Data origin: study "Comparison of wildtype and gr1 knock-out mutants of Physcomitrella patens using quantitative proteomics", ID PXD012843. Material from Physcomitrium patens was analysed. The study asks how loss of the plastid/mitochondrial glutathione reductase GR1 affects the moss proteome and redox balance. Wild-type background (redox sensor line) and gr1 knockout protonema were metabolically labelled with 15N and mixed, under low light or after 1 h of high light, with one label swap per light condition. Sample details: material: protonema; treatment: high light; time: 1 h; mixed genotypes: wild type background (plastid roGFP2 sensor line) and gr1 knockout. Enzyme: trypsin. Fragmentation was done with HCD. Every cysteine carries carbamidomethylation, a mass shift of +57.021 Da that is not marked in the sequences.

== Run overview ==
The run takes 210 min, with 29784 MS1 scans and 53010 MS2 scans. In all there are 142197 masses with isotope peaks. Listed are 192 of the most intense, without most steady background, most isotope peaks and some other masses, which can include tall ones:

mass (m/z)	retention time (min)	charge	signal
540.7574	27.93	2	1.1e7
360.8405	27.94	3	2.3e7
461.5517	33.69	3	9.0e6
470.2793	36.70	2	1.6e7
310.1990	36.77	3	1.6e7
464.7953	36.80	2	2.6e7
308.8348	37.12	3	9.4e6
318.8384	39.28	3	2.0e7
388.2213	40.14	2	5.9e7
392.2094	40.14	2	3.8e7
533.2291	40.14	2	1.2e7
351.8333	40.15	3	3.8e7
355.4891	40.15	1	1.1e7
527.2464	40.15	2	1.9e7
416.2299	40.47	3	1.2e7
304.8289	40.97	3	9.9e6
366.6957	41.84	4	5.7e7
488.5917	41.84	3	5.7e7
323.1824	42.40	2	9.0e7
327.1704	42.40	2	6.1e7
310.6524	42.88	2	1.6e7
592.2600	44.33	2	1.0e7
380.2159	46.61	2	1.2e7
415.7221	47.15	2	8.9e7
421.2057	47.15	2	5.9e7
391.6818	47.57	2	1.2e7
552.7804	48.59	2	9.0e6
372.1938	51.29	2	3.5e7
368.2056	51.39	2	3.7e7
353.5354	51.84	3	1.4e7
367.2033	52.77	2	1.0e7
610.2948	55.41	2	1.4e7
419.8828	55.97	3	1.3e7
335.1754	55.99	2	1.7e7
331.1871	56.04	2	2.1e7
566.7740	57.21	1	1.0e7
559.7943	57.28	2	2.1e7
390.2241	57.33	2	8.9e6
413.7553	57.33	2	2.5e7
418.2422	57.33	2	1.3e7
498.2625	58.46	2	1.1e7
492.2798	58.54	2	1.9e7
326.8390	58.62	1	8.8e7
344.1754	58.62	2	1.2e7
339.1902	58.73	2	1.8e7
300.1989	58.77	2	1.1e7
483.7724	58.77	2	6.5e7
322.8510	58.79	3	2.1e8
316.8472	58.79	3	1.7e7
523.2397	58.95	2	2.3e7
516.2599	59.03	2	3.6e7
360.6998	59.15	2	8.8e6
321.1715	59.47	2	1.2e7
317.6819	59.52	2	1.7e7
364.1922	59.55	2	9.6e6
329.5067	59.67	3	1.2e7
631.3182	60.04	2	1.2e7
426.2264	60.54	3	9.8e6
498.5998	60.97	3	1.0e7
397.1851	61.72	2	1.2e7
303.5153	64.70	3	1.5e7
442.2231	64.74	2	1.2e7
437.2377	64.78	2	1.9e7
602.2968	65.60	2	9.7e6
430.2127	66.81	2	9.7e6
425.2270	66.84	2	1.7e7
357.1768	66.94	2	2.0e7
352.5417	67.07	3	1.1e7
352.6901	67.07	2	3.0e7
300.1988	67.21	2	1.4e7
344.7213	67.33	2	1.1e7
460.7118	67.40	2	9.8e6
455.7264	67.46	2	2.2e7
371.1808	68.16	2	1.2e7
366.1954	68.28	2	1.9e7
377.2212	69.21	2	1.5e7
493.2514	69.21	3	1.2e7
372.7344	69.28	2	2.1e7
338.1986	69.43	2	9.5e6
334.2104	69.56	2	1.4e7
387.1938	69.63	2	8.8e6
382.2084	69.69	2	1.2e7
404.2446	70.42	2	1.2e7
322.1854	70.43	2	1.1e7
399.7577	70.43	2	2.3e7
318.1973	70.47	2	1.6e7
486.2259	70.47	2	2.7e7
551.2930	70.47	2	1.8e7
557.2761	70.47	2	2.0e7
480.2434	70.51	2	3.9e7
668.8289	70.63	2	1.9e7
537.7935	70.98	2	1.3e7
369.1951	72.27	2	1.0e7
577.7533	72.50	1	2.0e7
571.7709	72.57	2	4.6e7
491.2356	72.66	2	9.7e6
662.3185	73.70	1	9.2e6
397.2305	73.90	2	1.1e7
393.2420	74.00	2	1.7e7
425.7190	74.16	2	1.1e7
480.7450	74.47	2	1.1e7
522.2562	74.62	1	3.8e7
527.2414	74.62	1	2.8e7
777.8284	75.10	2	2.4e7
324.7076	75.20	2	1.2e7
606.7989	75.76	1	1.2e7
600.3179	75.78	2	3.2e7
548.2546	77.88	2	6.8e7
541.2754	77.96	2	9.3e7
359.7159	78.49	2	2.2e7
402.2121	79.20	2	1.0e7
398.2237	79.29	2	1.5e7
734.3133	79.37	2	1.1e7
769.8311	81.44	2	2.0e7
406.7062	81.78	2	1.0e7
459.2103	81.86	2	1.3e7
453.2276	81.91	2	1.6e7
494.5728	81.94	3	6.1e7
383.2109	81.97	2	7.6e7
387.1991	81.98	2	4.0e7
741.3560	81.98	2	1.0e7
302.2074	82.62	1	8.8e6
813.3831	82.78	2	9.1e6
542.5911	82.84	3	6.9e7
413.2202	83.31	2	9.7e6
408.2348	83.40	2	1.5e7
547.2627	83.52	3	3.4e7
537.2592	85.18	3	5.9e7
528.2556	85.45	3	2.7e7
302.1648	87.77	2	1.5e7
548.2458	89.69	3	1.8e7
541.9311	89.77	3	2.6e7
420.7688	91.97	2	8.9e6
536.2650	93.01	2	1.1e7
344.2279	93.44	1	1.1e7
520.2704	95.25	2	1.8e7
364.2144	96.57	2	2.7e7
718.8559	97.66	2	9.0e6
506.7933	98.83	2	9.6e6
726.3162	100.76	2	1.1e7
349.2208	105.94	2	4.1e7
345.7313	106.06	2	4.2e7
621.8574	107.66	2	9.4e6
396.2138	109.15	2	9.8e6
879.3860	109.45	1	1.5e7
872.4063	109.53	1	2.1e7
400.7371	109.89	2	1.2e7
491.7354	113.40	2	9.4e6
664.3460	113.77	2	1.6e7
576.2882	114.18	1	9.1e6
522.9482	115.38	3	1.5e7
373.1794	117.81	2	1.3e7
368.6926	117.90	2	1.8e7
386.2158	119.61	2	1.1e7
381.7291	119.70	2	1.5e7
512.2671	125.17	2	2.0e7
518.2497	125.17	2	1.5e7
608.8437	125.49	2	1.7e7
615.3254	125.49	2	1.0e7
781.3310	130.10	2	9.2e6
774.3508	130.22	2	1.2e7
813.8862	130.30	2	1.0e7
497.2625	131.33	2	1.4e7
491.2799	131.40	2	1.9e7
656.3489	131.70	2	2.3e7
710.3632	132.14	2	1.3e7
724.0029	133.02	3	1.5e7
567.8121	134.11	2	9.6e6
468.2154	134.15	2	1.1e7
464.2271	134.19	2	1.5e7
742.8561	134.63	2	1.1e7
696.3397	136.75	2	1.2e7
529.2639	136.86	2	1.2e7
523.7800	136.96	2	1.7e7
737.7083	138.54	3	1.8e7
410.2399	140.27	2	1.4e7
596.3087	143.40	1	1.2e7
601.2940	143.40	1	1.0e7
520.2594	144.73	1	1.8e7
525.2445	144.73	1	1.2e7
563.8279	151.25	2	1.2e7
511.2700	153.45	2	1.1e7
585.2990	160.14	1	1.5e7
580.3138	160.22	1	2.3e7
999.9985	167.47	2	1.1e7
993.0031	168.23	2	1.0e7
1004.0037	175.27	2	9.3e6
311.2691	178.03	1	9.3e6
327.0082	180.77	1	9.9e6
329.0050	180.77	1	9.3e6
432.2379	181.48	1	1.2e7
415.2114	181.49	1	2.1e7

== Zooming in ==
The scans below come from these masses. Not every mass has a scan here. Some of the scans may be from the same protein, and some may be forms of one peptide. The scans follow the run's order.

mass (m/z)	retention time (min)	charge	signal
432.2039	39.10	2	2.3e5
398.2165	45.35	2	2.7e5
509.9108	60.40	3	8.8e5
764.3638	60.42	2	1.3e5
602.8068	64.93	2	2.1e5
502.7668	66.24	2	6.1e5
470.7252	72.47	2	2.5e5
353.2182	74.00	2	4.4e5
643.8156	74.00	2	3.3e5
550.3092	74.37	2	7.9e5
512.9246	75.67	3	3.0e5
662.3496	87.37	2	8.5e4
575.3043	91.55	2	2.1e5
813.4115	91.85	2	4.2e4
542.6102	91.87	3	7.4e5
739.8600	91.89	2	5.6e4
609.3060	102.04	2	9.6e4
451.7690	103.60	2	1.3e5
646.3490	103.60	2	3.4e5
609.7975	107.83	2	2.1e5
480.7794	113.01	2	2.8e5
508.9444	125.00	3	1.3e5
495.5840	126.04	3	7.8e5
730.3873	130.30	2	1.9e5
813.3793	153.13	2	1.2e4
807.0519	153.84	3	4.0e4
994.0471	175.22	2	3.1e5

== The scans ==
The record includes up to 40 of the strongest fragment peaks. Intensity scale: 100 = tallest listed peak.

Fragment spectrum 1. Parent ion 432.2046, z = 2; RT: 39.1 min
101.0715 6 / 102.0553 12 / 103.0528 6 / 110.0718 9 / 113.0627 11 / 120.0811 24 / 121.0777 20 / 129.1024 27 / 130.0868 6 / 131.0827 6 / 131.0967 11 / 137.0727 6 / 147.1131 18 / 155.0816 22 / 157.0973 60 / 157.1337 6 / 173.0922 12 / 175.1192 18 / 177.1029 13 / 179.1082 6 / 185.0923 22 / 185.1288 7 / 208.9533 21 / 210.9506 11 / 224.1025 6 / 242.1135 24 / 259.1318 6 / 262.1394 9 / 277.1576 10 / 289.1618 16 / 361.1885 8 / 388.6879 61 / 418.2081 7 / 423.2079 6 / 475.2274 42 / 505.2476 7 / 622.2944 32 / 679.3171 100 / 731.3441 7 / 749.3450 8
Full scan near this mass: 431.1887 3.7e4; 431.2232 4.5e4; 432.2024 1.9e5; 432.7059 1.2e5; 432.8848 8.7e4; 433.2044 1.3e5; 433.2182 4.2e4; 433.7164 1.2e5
Sequences that fit:
#1 SPGFGENR: 0.99
Source protein: Uncharacterized protein (LOC112277874, A9T1C2)
Peak identities: Imm-E = 102.0553, Imm-F = 120.0811, int PG = 155.0816, a2 = 157.0973, y1 = 175.1192, b2 = 185.0923, b3-H2O = 224.1025, b3 = 242.1135, y2 = 289.1618, y7^2+ = 388.6879, y3 = 418.2081, y4 = 475.2274, y5 = 622.2944, y6 = 679.3171

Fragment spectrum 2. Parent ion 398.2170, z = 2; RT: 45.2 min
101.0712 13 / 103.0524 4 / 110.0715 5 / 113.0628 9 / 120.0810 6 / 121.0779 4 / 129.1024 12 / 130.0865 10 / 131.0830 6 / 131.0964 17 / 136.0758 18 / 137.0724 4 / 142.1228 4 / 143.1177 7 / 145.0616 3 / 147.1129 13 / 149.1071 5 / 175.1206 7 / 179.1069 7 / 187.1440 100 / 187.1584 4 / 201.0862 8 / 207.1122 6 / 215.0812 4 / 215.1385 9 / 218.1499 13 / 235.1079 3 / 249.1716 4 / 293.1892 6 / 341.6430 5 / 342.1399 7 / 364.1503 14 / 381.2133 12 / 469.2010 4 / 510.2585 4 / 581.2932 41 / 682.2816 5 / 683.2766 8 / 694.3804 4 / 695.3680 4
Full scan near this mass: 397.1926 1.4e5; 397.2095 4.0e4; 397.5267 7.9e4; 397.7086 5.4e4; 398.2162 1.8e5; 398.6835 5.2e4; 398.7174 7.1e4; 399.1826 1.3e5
Sequences that fit:
#1 TIAEYAK: 0.99
Source protein: Alpha-1,4 glucan phosphorylase (LOC112283731, A0A2K1KEE7)
Peak identities: y1-H2O = 129.1024, y1-NH3 = 130.0865, Imm-Y = 136.0758, y1 = 147.1129, a2 = 187.1440, int AE = 201.0862, int YA-CO = 207.1122, b2 = 215.1385, y2 = 218.1499, int YA = 235.1079, int AEY = 364.1503, y3 = 381.2133, y4 = 510.2585, y5 = 581.2932, y6 = 694.3804

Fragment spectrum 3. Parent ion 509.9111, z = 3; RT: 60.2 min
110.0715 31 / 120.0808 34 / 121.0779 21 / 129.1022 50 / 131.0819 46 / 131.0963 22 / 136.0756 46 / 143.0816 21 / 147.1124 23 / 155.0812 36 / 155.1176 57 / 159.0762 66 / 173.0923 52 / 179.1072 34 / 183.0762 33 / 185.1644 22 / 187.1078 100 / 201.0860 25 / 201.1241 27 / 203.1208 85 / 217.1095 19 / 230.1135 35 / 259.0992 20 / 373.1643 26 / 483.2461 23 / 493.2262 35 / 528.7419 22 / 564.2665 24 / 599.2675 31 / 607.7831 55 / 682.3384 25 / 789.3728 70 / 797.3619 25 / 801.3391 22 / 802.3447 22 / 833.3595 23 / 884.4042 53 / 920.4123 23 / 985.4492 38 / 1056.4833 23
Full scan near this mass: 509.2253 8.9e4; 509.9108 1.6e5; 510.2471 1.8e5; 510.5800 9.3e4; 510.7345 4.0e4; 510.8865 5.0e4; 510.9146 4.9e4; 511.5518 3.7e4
Sequences that fit:
#1 EAISAATSDYDKEK: 0.99
Source protein: Uncharacterized protein (LOC112277874, A9T1C2)
Peak identities: y1-H2O = 129.1022, Imm-Y = 136.0756, y1 = 147.1124, a2 = 173.0923, b2-H2O = 183.0762, b2 = 201.0860, int SAA = 230.1135, y8^2+ = 493.2262, y9^2+ = 528.7419, y10^2+ = 564.2665, y11-NH3^2+ = 599.2675, y11^2+ = 607.7831, y5 = 682.3384, y6 = 797.3619, y7 = 884.4042, y8 = 985.4492, y9 = 1056.4833

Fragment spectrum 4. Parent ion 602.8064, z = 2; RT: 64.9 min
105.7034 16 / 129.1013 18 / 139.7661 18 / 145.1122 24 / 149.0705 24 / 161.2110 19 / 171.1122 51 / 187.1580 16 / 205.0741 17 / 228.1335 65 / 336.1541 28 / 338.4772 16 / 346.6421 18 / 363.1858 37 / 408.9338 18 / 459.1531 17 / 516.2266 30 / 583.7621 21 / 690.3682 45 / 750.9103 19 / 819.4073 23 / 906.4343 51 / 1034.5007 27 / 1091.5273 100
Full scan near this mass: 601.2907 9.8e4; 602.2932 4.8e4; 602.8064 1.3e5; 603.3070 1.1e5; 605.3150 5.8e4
Sequences that fit:
#1 IGGASEVEVSEK: 0.99
Source protein: a variant or close relative of Uncharacterized protein (LOC112277874, A9T1C2)
Peak identities: y1-H2O = 129.1013, b2 = 171.1122, b3 = 228.1335, y3 = 363.1858, y6 = 690.3682, y7 = 819.4073, y8 = 906.4343, y10 = 1034.5007, y11 = 1091.5273

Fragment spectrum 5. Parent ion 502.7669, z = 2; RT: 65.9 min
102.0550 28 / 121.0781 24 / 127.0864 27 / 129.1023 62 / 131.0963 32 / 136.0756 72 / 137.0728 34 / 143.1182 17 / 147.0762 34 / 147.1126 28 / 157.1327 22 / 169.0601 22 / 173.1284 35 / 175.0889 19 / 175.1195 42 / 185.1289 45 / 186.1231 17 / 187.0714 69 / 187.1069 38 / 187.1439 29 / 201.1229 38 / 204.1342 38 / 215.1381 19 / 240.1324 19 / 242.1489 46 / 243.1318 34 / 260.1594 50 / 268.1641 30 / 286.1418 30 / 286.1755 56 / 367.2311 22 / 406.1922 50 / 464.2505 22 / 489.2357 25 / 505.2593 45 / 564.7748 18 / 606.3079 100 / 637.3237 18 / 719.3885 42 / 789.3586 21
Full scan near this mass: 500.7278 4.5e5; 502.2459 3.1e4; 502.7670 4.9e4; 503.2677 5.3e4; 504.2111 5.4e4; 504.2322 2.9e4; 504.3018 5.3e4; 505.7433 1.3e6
Sequences that fit:
#1 EGVITVSDGK: 0.99
Source protein: Uncharacterized protein (LOC112277874, A9T1C2)
Peak identities: a1 = 102.0550, y1-H2O = 129.1023, y1 = 147.1126, b2-H2O = 169.0601, y2-H2O = 186.1231, b2 = 187.0714, y2-NH3 = 187.1069, y2 = 204.1342, b3 = 286.1418, y4 = 406.1922, y5 = 505.2593, y6 = 606.3079, y7 = 719.3885

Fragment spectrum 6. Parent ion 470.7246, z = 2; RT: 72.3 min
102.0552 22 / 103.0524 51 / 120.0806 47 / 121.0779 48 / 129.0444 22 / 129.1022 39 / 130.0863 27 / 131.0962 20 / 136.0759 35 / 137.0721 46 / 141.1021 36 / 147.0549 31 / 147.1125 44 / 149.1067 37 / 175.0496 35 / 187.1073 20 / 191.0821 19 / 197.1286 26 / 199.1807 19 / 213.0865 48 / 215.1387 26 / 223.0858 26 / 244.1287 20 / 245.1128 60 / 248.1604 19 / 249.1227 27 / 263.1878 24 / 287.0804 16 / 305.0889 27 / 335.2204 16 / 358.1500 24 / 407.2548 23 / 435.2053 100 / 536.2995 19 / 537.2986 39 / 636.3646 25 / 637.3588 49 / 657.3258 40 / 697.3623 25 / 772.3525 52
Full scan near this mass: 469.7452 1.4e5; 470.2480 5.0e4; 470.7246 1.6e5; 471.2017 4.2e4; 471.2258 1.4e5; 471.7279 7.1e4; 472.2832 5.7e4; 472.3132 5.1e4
Sequences that fit:
#1 APDYAFEK: 0.98
Source protein: Puromycin-sensitive aminopeptidase (LOC112277956, A0A2K1IBD5)
Peak identities: Imm-E = 102.0552, Imm-F = 120.0806, y1-H2O = 129.1022, y1-NH3 = 130.0863, Imm-Y = 136.0759, a2 = 141.1021, y1 = 147.1125, y7^2+ = 435.2053, y5 = 657.3258, y6 = 772.3525

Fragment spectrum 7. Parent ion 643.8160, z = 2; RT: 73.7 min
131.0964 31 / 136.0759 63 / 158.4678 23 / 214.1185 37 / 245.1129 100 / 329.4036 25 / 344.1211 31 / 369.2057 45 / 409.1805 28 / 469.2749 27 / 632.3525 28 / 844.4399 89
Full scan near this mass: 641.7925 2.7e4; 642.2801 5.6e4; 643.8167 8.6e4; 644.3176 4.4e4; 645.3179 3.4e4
Sequences that fit:
#1 VNNDPDVGDTLK: 0.90
Source protein: Alpha-1,4 glucan phosphorylase (LOC112283731, A0A2K1KEE7)
Peak identities: b2 = 214.1185, int NND = 344.1211, y6 = 632.3525, y8 = 844.4399

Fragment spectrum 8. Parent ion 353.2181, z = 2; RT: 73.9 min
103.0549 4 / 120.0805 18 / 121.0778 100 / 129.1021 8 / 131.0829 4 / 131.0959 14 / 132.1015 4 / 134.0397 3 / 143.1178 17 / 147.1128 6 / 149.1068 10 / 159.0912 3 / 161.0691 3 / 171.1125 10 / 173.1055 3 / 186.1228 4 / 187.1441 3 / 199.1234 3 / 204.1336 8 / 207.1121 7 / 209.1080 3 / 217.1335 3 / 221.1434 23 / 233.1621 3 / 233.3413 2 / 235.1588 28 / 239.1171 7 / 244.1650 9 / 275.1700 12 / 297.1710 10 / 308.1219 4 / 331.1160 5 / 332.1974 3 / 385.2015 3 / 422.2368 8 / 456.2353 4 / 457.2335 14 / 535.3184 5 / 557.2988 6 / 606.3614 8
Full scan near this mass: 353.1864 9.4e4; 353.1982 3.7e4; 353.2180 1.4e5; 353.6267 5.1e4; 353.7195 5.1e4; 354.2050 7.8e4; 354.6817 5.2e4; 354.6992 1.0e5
Sequences that fit:
#1 VAIFAGK: 0.99
Source protein: Alpha-1,4 glucan phosphorylase (LOC112283731, A0A2K1KEE7)
Peak identities: Imm-F = 120.0805, y1-H2O = 129.1021, a2 = 143.1178, y1 = 147.1128, b2 = 171.1125, y2-H2O = 186.1228, y2 = 204.1336, y3 = 275.1700, int AIF = 332.1974, y4 = 422.2368, y5 = 535.3184, y6 = 606.3614

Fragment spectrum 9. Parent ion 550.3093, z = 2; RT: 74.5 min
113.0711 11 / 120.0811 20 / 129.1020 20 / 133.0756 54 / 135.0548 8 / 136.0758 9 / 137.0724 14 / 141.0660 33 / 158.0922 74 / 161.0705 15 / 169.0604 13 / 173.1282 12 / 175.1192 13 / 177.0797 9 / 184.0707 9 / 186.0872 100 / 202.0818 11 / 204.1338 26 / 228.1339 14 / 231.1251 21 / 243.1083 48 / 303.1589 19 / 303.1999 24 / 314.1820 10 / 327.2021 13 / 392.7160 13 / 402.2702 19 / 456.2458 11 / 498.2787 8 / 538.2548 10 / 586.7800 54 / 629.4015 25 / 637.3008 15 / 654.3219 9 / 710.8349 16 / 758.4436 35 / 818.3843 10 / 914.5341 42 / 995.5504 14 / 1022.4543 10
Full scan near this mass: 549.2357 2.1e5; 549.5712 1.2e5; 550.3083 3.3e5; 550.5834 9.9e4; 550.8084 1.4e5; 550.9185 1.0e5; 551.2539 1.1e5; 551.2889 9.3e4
Sequences that fit:
#1 NAGVEGAVVVGK: 0.99
Source protein: Uncharacterized protein (LOC112277874, A9T1C2)
Peak identities: y1-H2O = 129.1020, a2 = 158.0922, b2-NH3 = 169.0604, b2 = 186.0872, y2 = 204.1338, int AGV = 228.1339, b3 = 243.1083, y3 = 303.1999, int GAVV = 327.2021, y4 = 402.2702, y7 = 629.4015, y8 = 758.4436, y10 = 914.5341

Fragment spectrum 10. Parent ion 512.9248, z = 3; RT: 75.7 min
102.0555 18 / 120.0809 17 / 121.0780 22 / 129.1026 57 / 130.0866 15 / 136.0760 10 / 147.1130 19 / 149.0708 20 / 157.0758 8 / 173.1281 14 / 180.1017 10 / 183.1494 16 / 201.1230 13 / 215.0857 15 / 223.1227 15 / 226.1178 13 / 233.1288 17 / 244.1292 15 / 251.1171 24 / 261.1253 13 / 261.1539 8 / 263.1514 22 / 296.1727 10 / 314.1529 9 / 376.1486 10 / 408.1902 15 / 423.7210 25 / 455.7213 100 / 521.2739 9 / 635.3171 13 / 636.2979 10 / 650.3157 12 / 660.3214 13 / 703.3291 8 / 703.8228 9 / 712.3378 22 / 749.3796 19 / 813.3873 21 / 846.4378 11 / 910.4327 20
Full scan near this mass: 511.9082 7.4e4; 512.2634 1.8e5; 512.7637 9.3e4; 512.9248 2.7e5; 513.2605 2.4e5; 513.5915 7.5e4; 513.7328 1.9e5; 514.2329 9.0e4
Sequences that fit:
#1 LSDKSELENLM[+15.9949]NK: 0.99
Source protein: Glycine cleavage system H protein (LOC112272785, A0A7I4F9V8)
Peak identities: Imm-E = 102.0555, y1-H2O = 129.1026, y1-NH3 = 130.0866, y1 = 147.1130, a2 = 173.1281, b2 = 201.1230, y2-NH3 = 244.1292, y2 = 261.1539, y3 = 408.1902, y4 = 521.2739, y5 = 635.3171, b6 = 660.3214, y12-H2O^2+ = 703.3291, y12-NH3^2+ = 703.8228, y12^2+ = 712.3378

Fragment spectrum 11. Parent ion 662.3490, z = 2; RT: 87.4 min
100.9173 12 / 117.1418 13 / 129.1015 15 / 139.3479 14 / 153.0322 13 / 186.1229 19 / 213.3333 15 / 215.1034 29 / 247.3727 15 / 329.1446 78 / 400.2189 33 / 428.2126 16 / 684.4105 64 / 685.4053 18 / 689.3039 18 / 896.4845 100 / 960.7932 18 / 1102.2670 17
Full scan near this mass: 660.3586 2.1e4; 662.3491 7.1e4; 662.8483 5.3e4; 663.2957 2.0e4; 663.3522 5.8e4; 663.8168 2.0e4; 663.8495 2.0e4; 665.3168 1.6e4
Sequences that fit:
#1 VDGGVDAKGRGHR: 0.90
Source protein: non-specific serine/threonine protein kinase (LOC112292349, A0A2K1JCJ7)
Peak identities: int KG = 186.1229, b2 = 215.1034, b4 = 329.1446, a5 = 400.2189, b5 = 428.2126, y8 = 896.4845

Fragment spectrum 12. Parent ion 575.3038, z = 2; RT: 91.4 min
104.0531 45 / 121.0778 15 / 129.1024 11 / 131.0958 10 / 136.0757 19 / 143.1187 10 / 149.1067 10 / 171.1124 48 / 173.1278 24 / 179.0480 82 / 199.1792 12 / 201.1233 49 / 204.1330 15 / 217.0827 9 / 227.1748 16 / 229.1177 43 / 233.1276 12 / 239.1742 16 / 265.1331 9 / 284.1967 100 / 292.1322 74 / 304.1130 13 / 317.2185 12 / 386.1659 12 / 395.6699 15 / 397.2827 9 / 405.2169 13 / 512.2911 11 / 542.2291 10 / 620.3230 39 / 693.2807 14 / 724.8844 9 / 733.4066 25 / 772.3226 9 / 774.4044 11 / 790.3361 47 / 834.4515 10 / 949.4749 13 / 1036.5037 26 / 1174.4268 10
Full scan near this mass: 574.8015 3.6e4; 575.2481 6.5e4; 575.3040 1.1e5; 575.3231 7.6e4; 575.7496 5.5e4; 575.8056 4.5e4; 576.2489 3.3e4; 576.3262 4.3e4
Sequences that fit:
#1 LSDTISSEIGK: 0.99
Source protein: Uncharacterized protein (LOC112290122, A0A2K1JMH9)
Peak identities: y1-H2O = 129.1024, a2 = 173.1278, b2 = 201.1233, y2 = 204.1330, int SDT = 304.1130, y3 = 317.2185, y6 = 620.3230, y7 = 733.4066, y8 = 834.4515, y9 = 949.4749, y10 = 1036.5037

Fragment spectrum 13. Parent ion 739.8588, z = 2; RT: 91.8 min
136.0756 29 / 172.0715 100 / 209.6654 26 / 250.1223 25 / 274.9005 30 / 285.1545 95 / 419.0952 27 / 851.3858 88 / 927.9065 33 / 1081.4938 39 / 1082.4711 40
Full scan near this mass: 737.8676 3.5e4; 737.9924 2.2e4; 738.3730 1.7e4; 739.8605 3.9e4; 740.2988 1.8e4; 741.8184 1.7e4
Sequences that fit:
#1 GNLITEPDTYNNK: 0.90
Source protein: trans-cinnamate 4-monooxygenase (LOC112277388, A0A2K1IEE9)
Peak identities: Imm-Y = 136.0756, b2 = 172.0715, b3 = 285.1545, y7 = 851.3858, y9 = 1081.4938

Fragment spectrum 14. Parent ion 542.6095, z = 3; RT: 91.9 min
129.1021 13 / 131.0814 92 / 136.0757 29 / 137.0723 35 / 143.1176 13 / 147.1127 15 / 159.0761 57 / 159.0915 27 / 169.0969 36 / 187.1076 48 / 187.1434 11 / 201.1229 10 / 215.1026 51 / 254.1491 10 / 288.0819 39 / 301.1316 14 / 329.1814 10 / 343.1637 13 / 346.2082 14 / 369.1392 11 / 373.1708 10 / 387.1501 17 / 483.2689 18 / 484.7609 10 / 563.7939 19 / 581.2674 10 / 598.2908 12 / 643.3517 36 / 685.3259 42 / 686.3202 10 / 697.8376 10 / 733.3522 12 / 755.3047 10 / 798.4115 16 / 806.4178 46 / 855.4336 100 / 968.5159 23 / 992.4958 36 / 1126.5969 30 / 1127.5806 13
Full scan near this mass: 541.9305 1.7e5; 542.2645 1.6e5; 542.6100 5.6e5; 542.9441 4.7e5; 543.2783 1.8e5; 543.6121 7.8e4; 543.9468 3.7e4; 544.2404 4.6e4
Sequences that fit:
#1 VDGDIGTIGISDHAQK: 0.99
Source protein: Glycine cleavage system H protein (LOC112272785, A0A7I4F9V8)
Peak identities: y1-H2O = 129.1021, int GT-CO = 131.0814, y1 = 147.1127, int GT = 159.0761, a2 = 187.1076, int IS = 201.1229, b2 = 215.1026, int DGD = 288.0819, y3-NH3 = 329.1814, y6^2+ = 343.1637, y3 = 346.2082, b4-H2O = 369.1392, int GISD = 373.1708, b4 = 387.1501, y4 = 483.2689, y9^2+ = 484.7609, y11^2+ = 563.7939, y5-NH3 = 581.2674, y5 = 598.2908, y6 = 685.3259, y7 = 798.4115, y8 = 855.4336, y9 = 968.5159, y11 = 1126.5969

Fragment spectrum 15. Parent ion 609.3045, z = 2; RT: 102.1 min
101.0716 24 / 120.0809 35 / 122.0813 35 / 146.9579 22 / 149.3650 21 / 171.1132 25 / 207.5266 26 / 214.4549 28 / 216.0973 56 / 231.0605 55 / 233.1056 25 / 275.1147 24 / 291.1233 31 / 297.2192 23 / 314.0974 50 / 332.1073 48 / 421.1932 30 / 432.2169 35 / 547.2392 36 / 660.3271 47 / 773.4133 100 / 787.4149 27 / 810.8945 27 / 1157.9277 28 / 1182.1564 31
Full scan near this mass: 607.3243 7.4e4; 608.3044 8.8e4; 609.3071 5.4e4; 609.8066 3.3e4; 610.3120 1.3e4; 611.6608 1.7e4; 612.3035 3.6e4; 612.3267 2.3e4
Sequences that fit:
#1 DDTIILDGGGNK: 0.99
Source protein: a variant or close relative of Uncharacterized protein (LOC112277874, A9T1C2)
Peak identities: b2 = 231.0605, b3-H2O = 314.0974, b3 = 332.1073, y5 = 432.2169, y6 = 547.2392, y7 = 660.3271, y8 = 773.4133

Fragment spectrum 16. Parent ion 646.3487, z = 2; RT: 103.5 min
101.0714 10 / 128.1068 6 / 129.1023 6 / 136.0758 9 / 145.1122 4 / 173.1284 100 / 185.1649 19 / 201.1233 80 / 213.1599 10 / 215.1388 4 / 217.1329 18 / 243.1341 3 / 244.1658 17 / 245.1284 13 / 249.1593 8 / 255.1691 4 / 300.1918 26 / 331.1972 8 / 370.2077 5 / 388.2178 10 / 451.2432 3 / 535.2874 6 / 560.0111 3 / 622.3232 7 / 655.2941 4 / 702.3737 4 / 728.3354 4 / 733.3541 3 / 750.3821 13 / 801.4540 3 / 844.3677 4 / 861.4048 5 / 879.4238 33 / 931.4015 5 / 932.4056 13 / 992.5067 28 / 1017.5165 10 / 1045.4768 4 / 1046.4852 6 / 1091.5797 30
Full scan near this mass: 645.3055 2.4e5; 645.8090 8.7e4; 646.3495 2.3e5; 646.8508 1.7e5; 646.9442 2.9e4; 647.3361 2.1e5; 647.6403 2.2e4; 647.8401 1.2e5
Sequences that fit:
#1 TVVIEQSFGSPK: 0.99
Source protein: Uncharacterized protein (LOC112277874, A9T1C2)
Peak identities: Imm-Q = 101.0714, y1-H2O = 129.1023, a2 = 173.1284, int VI-CO = 185.1649, b2 = 201.1233, int VI = 213.1599, int IE-CO = 215.1388, int IE = 243.1341, y2 = 244.1658, b3 = 300.1918, y3 = 331.1972, y4-H2O = 370.2077, y4 = 388.2178, y5 = 535.2874, y6 = 622.3232, y7-NH3 = 733.3541, y7 = 750.3821, y8-H2O = 861.4048, y8 = 879.4238, y9 = 992.5067, y10 = 1091.5797

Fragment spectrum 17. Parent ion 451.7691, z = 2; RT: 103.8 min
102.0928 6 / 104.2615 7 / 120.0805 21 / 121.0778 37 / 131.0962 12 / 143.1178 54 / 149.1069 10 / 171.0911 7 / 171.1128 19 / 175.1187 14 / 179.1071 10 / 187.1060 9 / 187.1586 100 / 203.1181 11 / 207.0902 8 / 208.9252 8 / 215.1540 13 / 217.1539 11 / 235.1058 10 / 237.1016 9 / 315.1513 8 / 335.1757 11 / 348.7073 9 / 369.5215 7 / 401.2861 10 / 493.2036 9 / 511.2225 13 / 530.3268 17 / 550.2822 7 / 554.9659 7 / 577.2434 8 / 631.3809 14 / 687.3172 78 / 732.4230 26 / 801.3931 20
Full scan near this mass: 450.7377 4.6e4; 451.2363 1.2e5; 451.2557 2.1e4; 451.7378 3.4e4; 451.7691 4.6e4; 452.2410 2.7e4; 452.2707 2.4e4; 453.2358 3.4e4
Sequences that fit:
#1 GLTTEILR: 0.99
Source protein: Large ribosomal subunit protein bL17c (PHYPA_017687, A0A2K1JN78)
Peak identities: a2 = 143.1178, b2 = 171.1128, y1 = 175.1187, y3 = 401.2861, y4 = 530.3268, y5 = 631.3809, y6 = 732.4230

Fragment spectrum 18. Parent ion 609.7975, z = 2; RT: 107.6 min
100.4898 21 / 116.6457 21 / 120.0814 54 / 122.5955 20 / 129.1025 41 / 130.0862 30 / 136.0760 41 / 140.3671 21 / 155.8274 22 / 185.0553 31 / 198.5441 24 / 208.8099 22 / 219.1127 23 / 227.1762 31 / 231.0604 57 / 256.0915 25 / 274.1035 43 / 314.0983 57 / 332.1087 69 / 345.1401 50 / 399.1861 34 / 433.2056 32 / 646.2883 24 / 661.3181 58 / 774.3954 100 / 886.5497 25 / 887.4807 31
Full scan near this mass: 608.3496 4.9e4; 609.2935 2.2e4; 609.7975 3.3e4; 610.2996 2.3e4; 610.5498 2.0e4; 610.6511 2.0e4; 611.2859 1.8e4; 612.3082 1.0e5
Sequences that fit:
#1 DDTIILDGGGDK: 0.90
Source protein: Uncharacterized protein (LOC112277874, A9T1C2)
Peak identities: y1-H2O = 129.1025, y1-NH3 = 130.0862, int II = 227.1762, b2 = 231.0604, b3-H2O = 314.0983, b3 = 332.1087, y5 = 433.2056, y7 = 661.3181, y8 = 774.3954, y9 = 887.4807

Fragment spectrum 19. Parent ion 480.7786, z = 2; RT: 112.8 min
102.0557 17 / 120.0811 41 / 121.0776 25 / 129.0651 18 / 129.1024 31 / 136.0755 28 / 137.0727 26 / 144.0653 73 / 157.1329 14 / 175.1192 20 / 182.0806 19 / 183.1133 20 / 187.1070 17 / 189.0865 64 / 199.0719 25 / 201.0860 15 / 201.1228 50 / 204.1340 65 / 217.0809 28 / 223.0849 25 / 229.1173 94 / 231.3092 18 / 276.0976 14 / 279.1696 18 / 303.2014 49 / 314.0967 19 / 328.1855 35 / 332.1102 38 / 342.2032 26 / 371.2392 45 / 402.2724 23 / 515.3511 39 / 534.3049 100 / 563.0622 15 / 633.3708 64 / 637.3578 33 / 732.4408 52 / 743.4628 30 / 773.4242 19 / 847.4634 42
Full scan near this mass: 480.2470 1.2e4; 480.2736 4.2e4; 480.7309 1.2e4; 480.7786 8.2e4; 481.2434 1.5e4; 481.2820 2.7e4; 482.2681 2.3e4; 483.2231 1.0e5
Sequences that fit:
#1 LDVVYPVR: 0.99
Source protein: Alpha-1,4 glucan phosphorylase (LOC112283731, A0A2K1KEE7)
Peak identities: Imm-Y = 136.0755, y1 = 175.1192, a2 = 201.1228, b2 = 229.1173, b3 = 328.1855, y3 = 371.2392, y4 = 534.3049, y5 = 633.3708, y6 = 732.4408, y7 = 847.4634

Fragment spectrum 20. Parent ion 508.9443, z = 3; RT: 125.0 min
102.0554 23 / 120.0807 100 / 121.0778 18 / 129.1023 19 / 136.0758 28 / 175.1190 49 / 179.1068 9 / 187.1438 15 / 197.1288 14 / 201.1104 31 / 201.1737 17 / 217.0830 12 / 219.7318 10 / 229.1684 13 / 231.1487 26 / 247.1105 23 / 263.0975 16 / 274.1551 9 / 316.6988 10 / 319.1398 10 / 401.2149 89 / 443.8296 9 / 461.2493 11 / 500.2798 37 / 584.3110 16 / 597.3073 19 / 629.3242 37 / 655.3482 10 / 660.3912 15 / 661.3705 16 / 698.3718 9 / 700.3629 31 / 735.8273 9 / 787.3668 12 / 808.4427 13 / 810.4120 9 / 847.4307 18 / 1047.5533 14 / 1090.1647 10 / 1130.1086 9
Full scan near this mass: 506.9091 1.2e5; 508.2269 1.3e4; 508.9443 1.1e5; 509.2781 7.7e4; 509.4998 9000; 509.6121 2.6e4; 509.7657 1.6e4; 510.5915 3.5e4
Sequences that fit:
#1 QLVHSLFAEVPER: 0.99
Source protein: Large ribosomal subunit protein bL17c (PHYPA_017687, A0A2K1JN78)
Peak identities: Imm-E = 102.0554, Imm-F = 120.0807, y1 = 175.1190, int VP = 197.1288, y3^2+ = 201.1104, b5-H2O^2+ = 274.1551, y3 = 401.2149, b4-NH3 = 461.2493, y4 = 500.2798, y5 = 629.3242, b6-NH3 = 661.3705, y6 = 700.3629, b7-NH3 = 808.4427, y7 = 847.4307, y9 = 1047.5533

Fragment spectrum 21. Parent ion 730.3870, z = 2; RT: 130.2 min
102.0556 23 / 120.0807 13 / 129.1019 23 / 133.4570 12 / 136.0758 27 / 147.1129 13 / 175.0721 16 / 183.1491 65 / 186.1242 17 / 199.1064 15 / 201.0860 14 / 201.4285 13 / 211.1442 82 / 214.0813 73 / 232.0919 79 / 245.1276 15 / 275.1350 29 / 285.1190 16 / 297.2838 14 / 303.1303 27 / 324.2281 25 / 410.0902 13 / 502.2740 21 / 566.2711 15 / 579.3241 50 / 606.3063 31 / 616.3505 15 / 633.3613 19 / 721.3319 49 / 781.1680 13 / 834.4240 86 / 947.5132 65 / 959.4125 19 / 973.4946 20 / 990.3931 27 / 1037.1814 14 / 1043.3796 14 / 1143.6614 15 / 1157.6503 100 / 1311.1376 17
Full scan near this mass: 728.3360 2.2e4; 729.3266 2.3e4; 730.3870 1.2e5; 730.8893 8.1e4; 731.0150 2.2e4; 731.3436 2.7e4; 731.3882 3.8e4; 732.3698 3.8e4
Sequences that fit:
#1 SSGAPLILDGDSSLK: 0.99
Source protein: Puromycin-sensitive aminopeptidase (LOC112277956, A0A2K1IBD5)
Peak identities: y1-H2O = 129.1019, y1 = 147.1129, b2 = 175.0721, int PL-CO = 183.1491, int PL = 211.1442, b3-H2O = 214.0813, b3 = 232.0919, a4 = 275.1350, b4-H2O = 285.1190, b4 = 303.1303, int PLI = 324.2281, y11^2+ = 579.3241, y6 = 606.3063, y7 = 721.3319, y8 = 834.4240, y9 = 947.5132, y11 = 1157.6503

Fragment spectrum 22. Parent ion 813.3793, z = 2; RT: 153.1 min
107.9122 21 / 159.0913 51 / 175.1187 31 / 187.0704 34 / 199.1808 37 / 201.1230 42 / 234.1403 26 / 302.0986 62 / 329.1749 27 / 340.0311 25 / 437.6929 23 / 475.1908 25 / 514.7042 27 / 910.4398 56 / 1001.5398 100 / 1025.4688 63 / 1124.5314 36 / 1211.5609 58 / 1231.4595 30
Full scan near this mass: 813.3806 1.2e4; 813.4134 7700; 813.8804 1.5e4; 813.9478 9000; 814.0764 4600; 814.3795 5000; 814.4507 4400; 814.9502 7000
Sequences that fit:
#1 GEDLSVDSAFIEGMR: 0.99
Source protein: a variant or close relative of Puromycin-sensitive aminopeptidase (LOC112277956, A0A2K1IBD5)
Peak identities: y1 = 175.1187, b2 = 187.0704, int LS = 201.1230, b3 = 302.0986, y4-NH3 = 475.1908, y8 = 910.4398, y9 = 1025.4688, y10 = 1124.5314, y11 = 1211.5609

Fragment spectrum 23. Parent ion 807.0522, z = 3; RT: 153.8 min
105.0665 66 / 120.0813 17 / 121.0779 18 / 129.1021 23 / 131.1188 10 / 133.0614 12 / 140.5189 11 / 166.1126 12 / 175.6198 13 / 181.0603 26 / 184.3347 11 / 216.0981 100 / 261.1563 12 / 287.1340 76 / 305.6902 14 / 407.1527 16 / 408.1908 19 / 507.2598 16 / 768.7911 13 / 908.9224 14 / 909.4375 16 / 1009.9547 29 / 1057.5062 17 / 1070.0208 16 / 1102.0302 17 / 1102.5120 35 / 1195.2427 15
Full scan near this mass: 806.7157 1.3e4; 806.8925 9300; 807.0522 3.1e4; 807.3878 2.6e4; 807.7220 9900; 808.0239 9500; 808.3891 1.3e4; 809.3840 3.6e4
Sequences that fit:
#1 SQALSDFYDQWKEEALVM[+15.9949]NK as its M+1 isotope: 0.90
Source protein: Puromycin-sensitive aminopeptidase (LOC112277956, A0A2K1IBD5)
Peak identities: Imm-F = 120.0813, y1-H2O = 129.1021, b2 = 216.0981, y2 = 261.1563, b3 = 287.1340, int YDQ = 407.1527, y3 = 408.1908, y4 = 507.2598, y14^2+ = 908.9224, y16^2+ = 1009.9547, y17-H2O^2+ = 1057.5062, y18-CH4SO^2+ = 1070.0208, y18^2+ = 1102.0302

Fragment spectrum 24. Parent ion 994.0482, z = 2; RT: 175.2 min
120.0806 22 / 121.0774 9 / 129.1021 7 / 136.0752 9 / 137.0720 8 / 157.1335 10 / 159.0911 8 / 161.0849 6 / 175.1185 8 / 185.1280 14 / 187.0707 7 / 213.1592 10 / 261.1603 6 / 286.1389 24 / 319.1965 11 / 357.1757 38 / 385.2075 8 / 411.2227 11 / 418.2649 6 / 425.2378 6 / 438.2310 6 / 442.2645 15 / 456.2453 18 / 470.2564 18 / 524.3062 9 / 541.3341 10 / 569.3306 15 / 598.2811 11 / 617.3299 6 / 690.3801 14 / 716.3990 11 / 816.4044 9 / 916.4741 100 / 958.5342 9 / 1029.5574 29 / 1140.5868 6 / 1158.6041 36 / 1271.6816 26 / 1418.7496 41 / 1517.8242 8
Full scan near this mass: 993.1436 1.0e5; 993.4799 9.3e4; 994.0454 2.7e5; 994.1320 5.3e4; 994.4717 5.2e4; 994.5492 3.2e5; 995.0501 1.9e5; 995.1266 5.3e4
Sequences that fit:
#1 ALGDLVFIELPEGGSAVTAK: 0.90
Source protein: Glycine cleavage system H protein (LOC112272785, A0A7I4F9V8)
Peak identities: Imm-F = 120.0806, y1-H2O = 129.1021, a2 = 157.1335, b2 = 185.1280, int EG = 187.0707, int LV = 213.1592, int FI = 261.1603, int LGD = 286.1389, y3 = 319.1965, b4 = 357.1757, int GDLV = 385.2075, y4 = 418.2649, a5 = 442.2645, b5 = 470.2564, a6 = 541.3341, b6 = 569.3306, y8 = 690.3801, b7 = 716.3990, y10 = 916.4741, b9 = 958.5342, y11 = 1029.5574, y12-H2O = 1140.5868, y12 = 1158.6041, y13 = 1271.6816, y14 = 1418.7496, y15 = 1517.8242

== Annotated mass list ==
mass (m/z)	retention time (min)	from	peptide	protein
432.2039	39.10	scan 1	SPGFGENR	Uncharacterized protein (A9T1C2)
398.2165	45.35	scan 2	TIAEYAK	Alpha-1,4 glucan phosphorylase (A0A2K1KEE7)
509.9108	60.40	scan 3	EAISAATSDYDKEK	Uncharacterized protein (A9T1C2)
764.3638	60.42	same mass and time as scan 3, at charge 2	EAISAATSDYDKEK	Uncharacterized protein (A9T1C2)
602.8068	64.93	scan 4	IGGASEVEVSEK	a variant or close relative of Uncharacterized protein (A9T1C2)
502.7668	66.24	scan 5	EGVITVSDGK	Uncharacterized protein (A9T1C2)
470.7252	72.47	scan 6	APDYAFEK	Puromycin-sensitive aminopeptidase (A0A2K1IBD5)
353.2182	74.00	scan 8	VAIFAGK	Alpha-1,4 glucan phosphorylase (A0A2K1KEE7)
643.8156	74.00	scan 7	VNNDPDVGDTLK	Alpha-1,4 glucan phosphorylase (A0A2K1KEE7)
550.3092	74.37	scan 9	NAGVEGAVVVGK	Uncharacterized protein (A9T1C2)
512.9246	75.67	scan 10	LSDKSELENLM[+15.9949]NK	Glycine cleavage system H protein (A0A7I4F9V8)
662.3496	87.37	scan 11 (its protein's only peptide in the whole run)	VDGGVDAKGRGHR	non-specific serine/threonine protein kinase (A0A2K1JCJ7) (rests on one peptide)
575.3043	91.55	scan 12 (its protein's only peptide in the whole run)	LSDTISSEIGK	Uncharacterized protein (A0A2K1JMH9) (rests on one peptide)
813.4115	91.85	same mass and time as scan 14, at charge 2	VDGDIGTIGISDHAQK	Glycine cleavage system H protein (A0A7I4F9V8)
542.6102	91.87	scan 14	VDGDIGTIGISDHAQK	Glycine cleavage system H protein (A0A7I4F9V8)
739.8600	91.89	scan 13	GNLITEPDTYNNK	trans-cinnamate 4-monooxygenase (A0A2K1IEE9)
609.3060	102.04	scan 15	DDTIILDGGGNK	a variant or close relative of Uncharacterized protein (A9T1C2)
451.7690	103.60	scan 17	GLTTEILR	Large ribosomal subunit protein bL17c (A0A2K1JN78)
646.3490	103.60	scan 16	TVVIEQSFGSPK	Uncharacterized protein (A9T1C2)
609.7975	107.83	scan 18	DDTIILDGGGDK	Uncharacterized protein (A9T1C2)
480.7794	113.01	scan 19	LDVVYPVR	Alpha-1,4 glucan phosphorylase (A0A2K1KEE7)
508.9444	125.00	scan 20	QLVHSLFAEVPER	Large ribosomal subunit protein bL17c (A0A2K1JN78)
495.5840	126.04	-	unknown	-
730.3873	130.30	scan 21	SSGAPLILDGDSSLK	Puromycin-sensitive aminopeptidase (A0A2K1IBD5)
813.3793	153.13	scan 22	GEDLSVDSAFIEGMR	a variant or close relative of Puromycin-sensitive aminopeptidase (A0A2K1IBD5)
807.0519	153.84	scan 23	SQALSDFYDQWKEEALVM[+15.9949]NK as its M+1 isotope	Puromycin-sensitive aminopeptidase (A0A2K1IBD5)
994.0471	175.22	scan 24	ALGDLVFIELPEGGSAVTAK	Glycine cleavage system H protein (A0A7I4F9V8)

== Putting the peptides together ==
- Scans 1, 3, 4, 5, 9, 15, 16 and 18: 8 peptides of Uncharacterized protein (LOC112277874, A9T1C2) or of its close relatives.
- Scans 2, 7, 8 and 19: 4 peptides of Alpha-1,4 glucan phosphorylase (LOC112283731, A0A2K1KEE7). These scans cover residues 186-193, 594-600, 622-633 and 806-812 of its 829 residues.
- Scans 6, 21, 22 and 23: 4 peptides of Puromycin-sensitive aminopeptidase (LOC112277956, A0A2K1IBD5) or of its close relatives.
- Scans 10, 14 and 24: 3 peptides of Glycine cleavage system H protein (LOC112272785, A0A7I4F9V8). These scans cover residues 68-103 and 155-167 of its 177 residues.
- Scans 17 and 20: 2 peptides of Large ribosomal subunit protein bL17c (PHYPA_017687, A0A2K1JN78). These scans cover residues 119-126 and 170-182 of its 212 residues.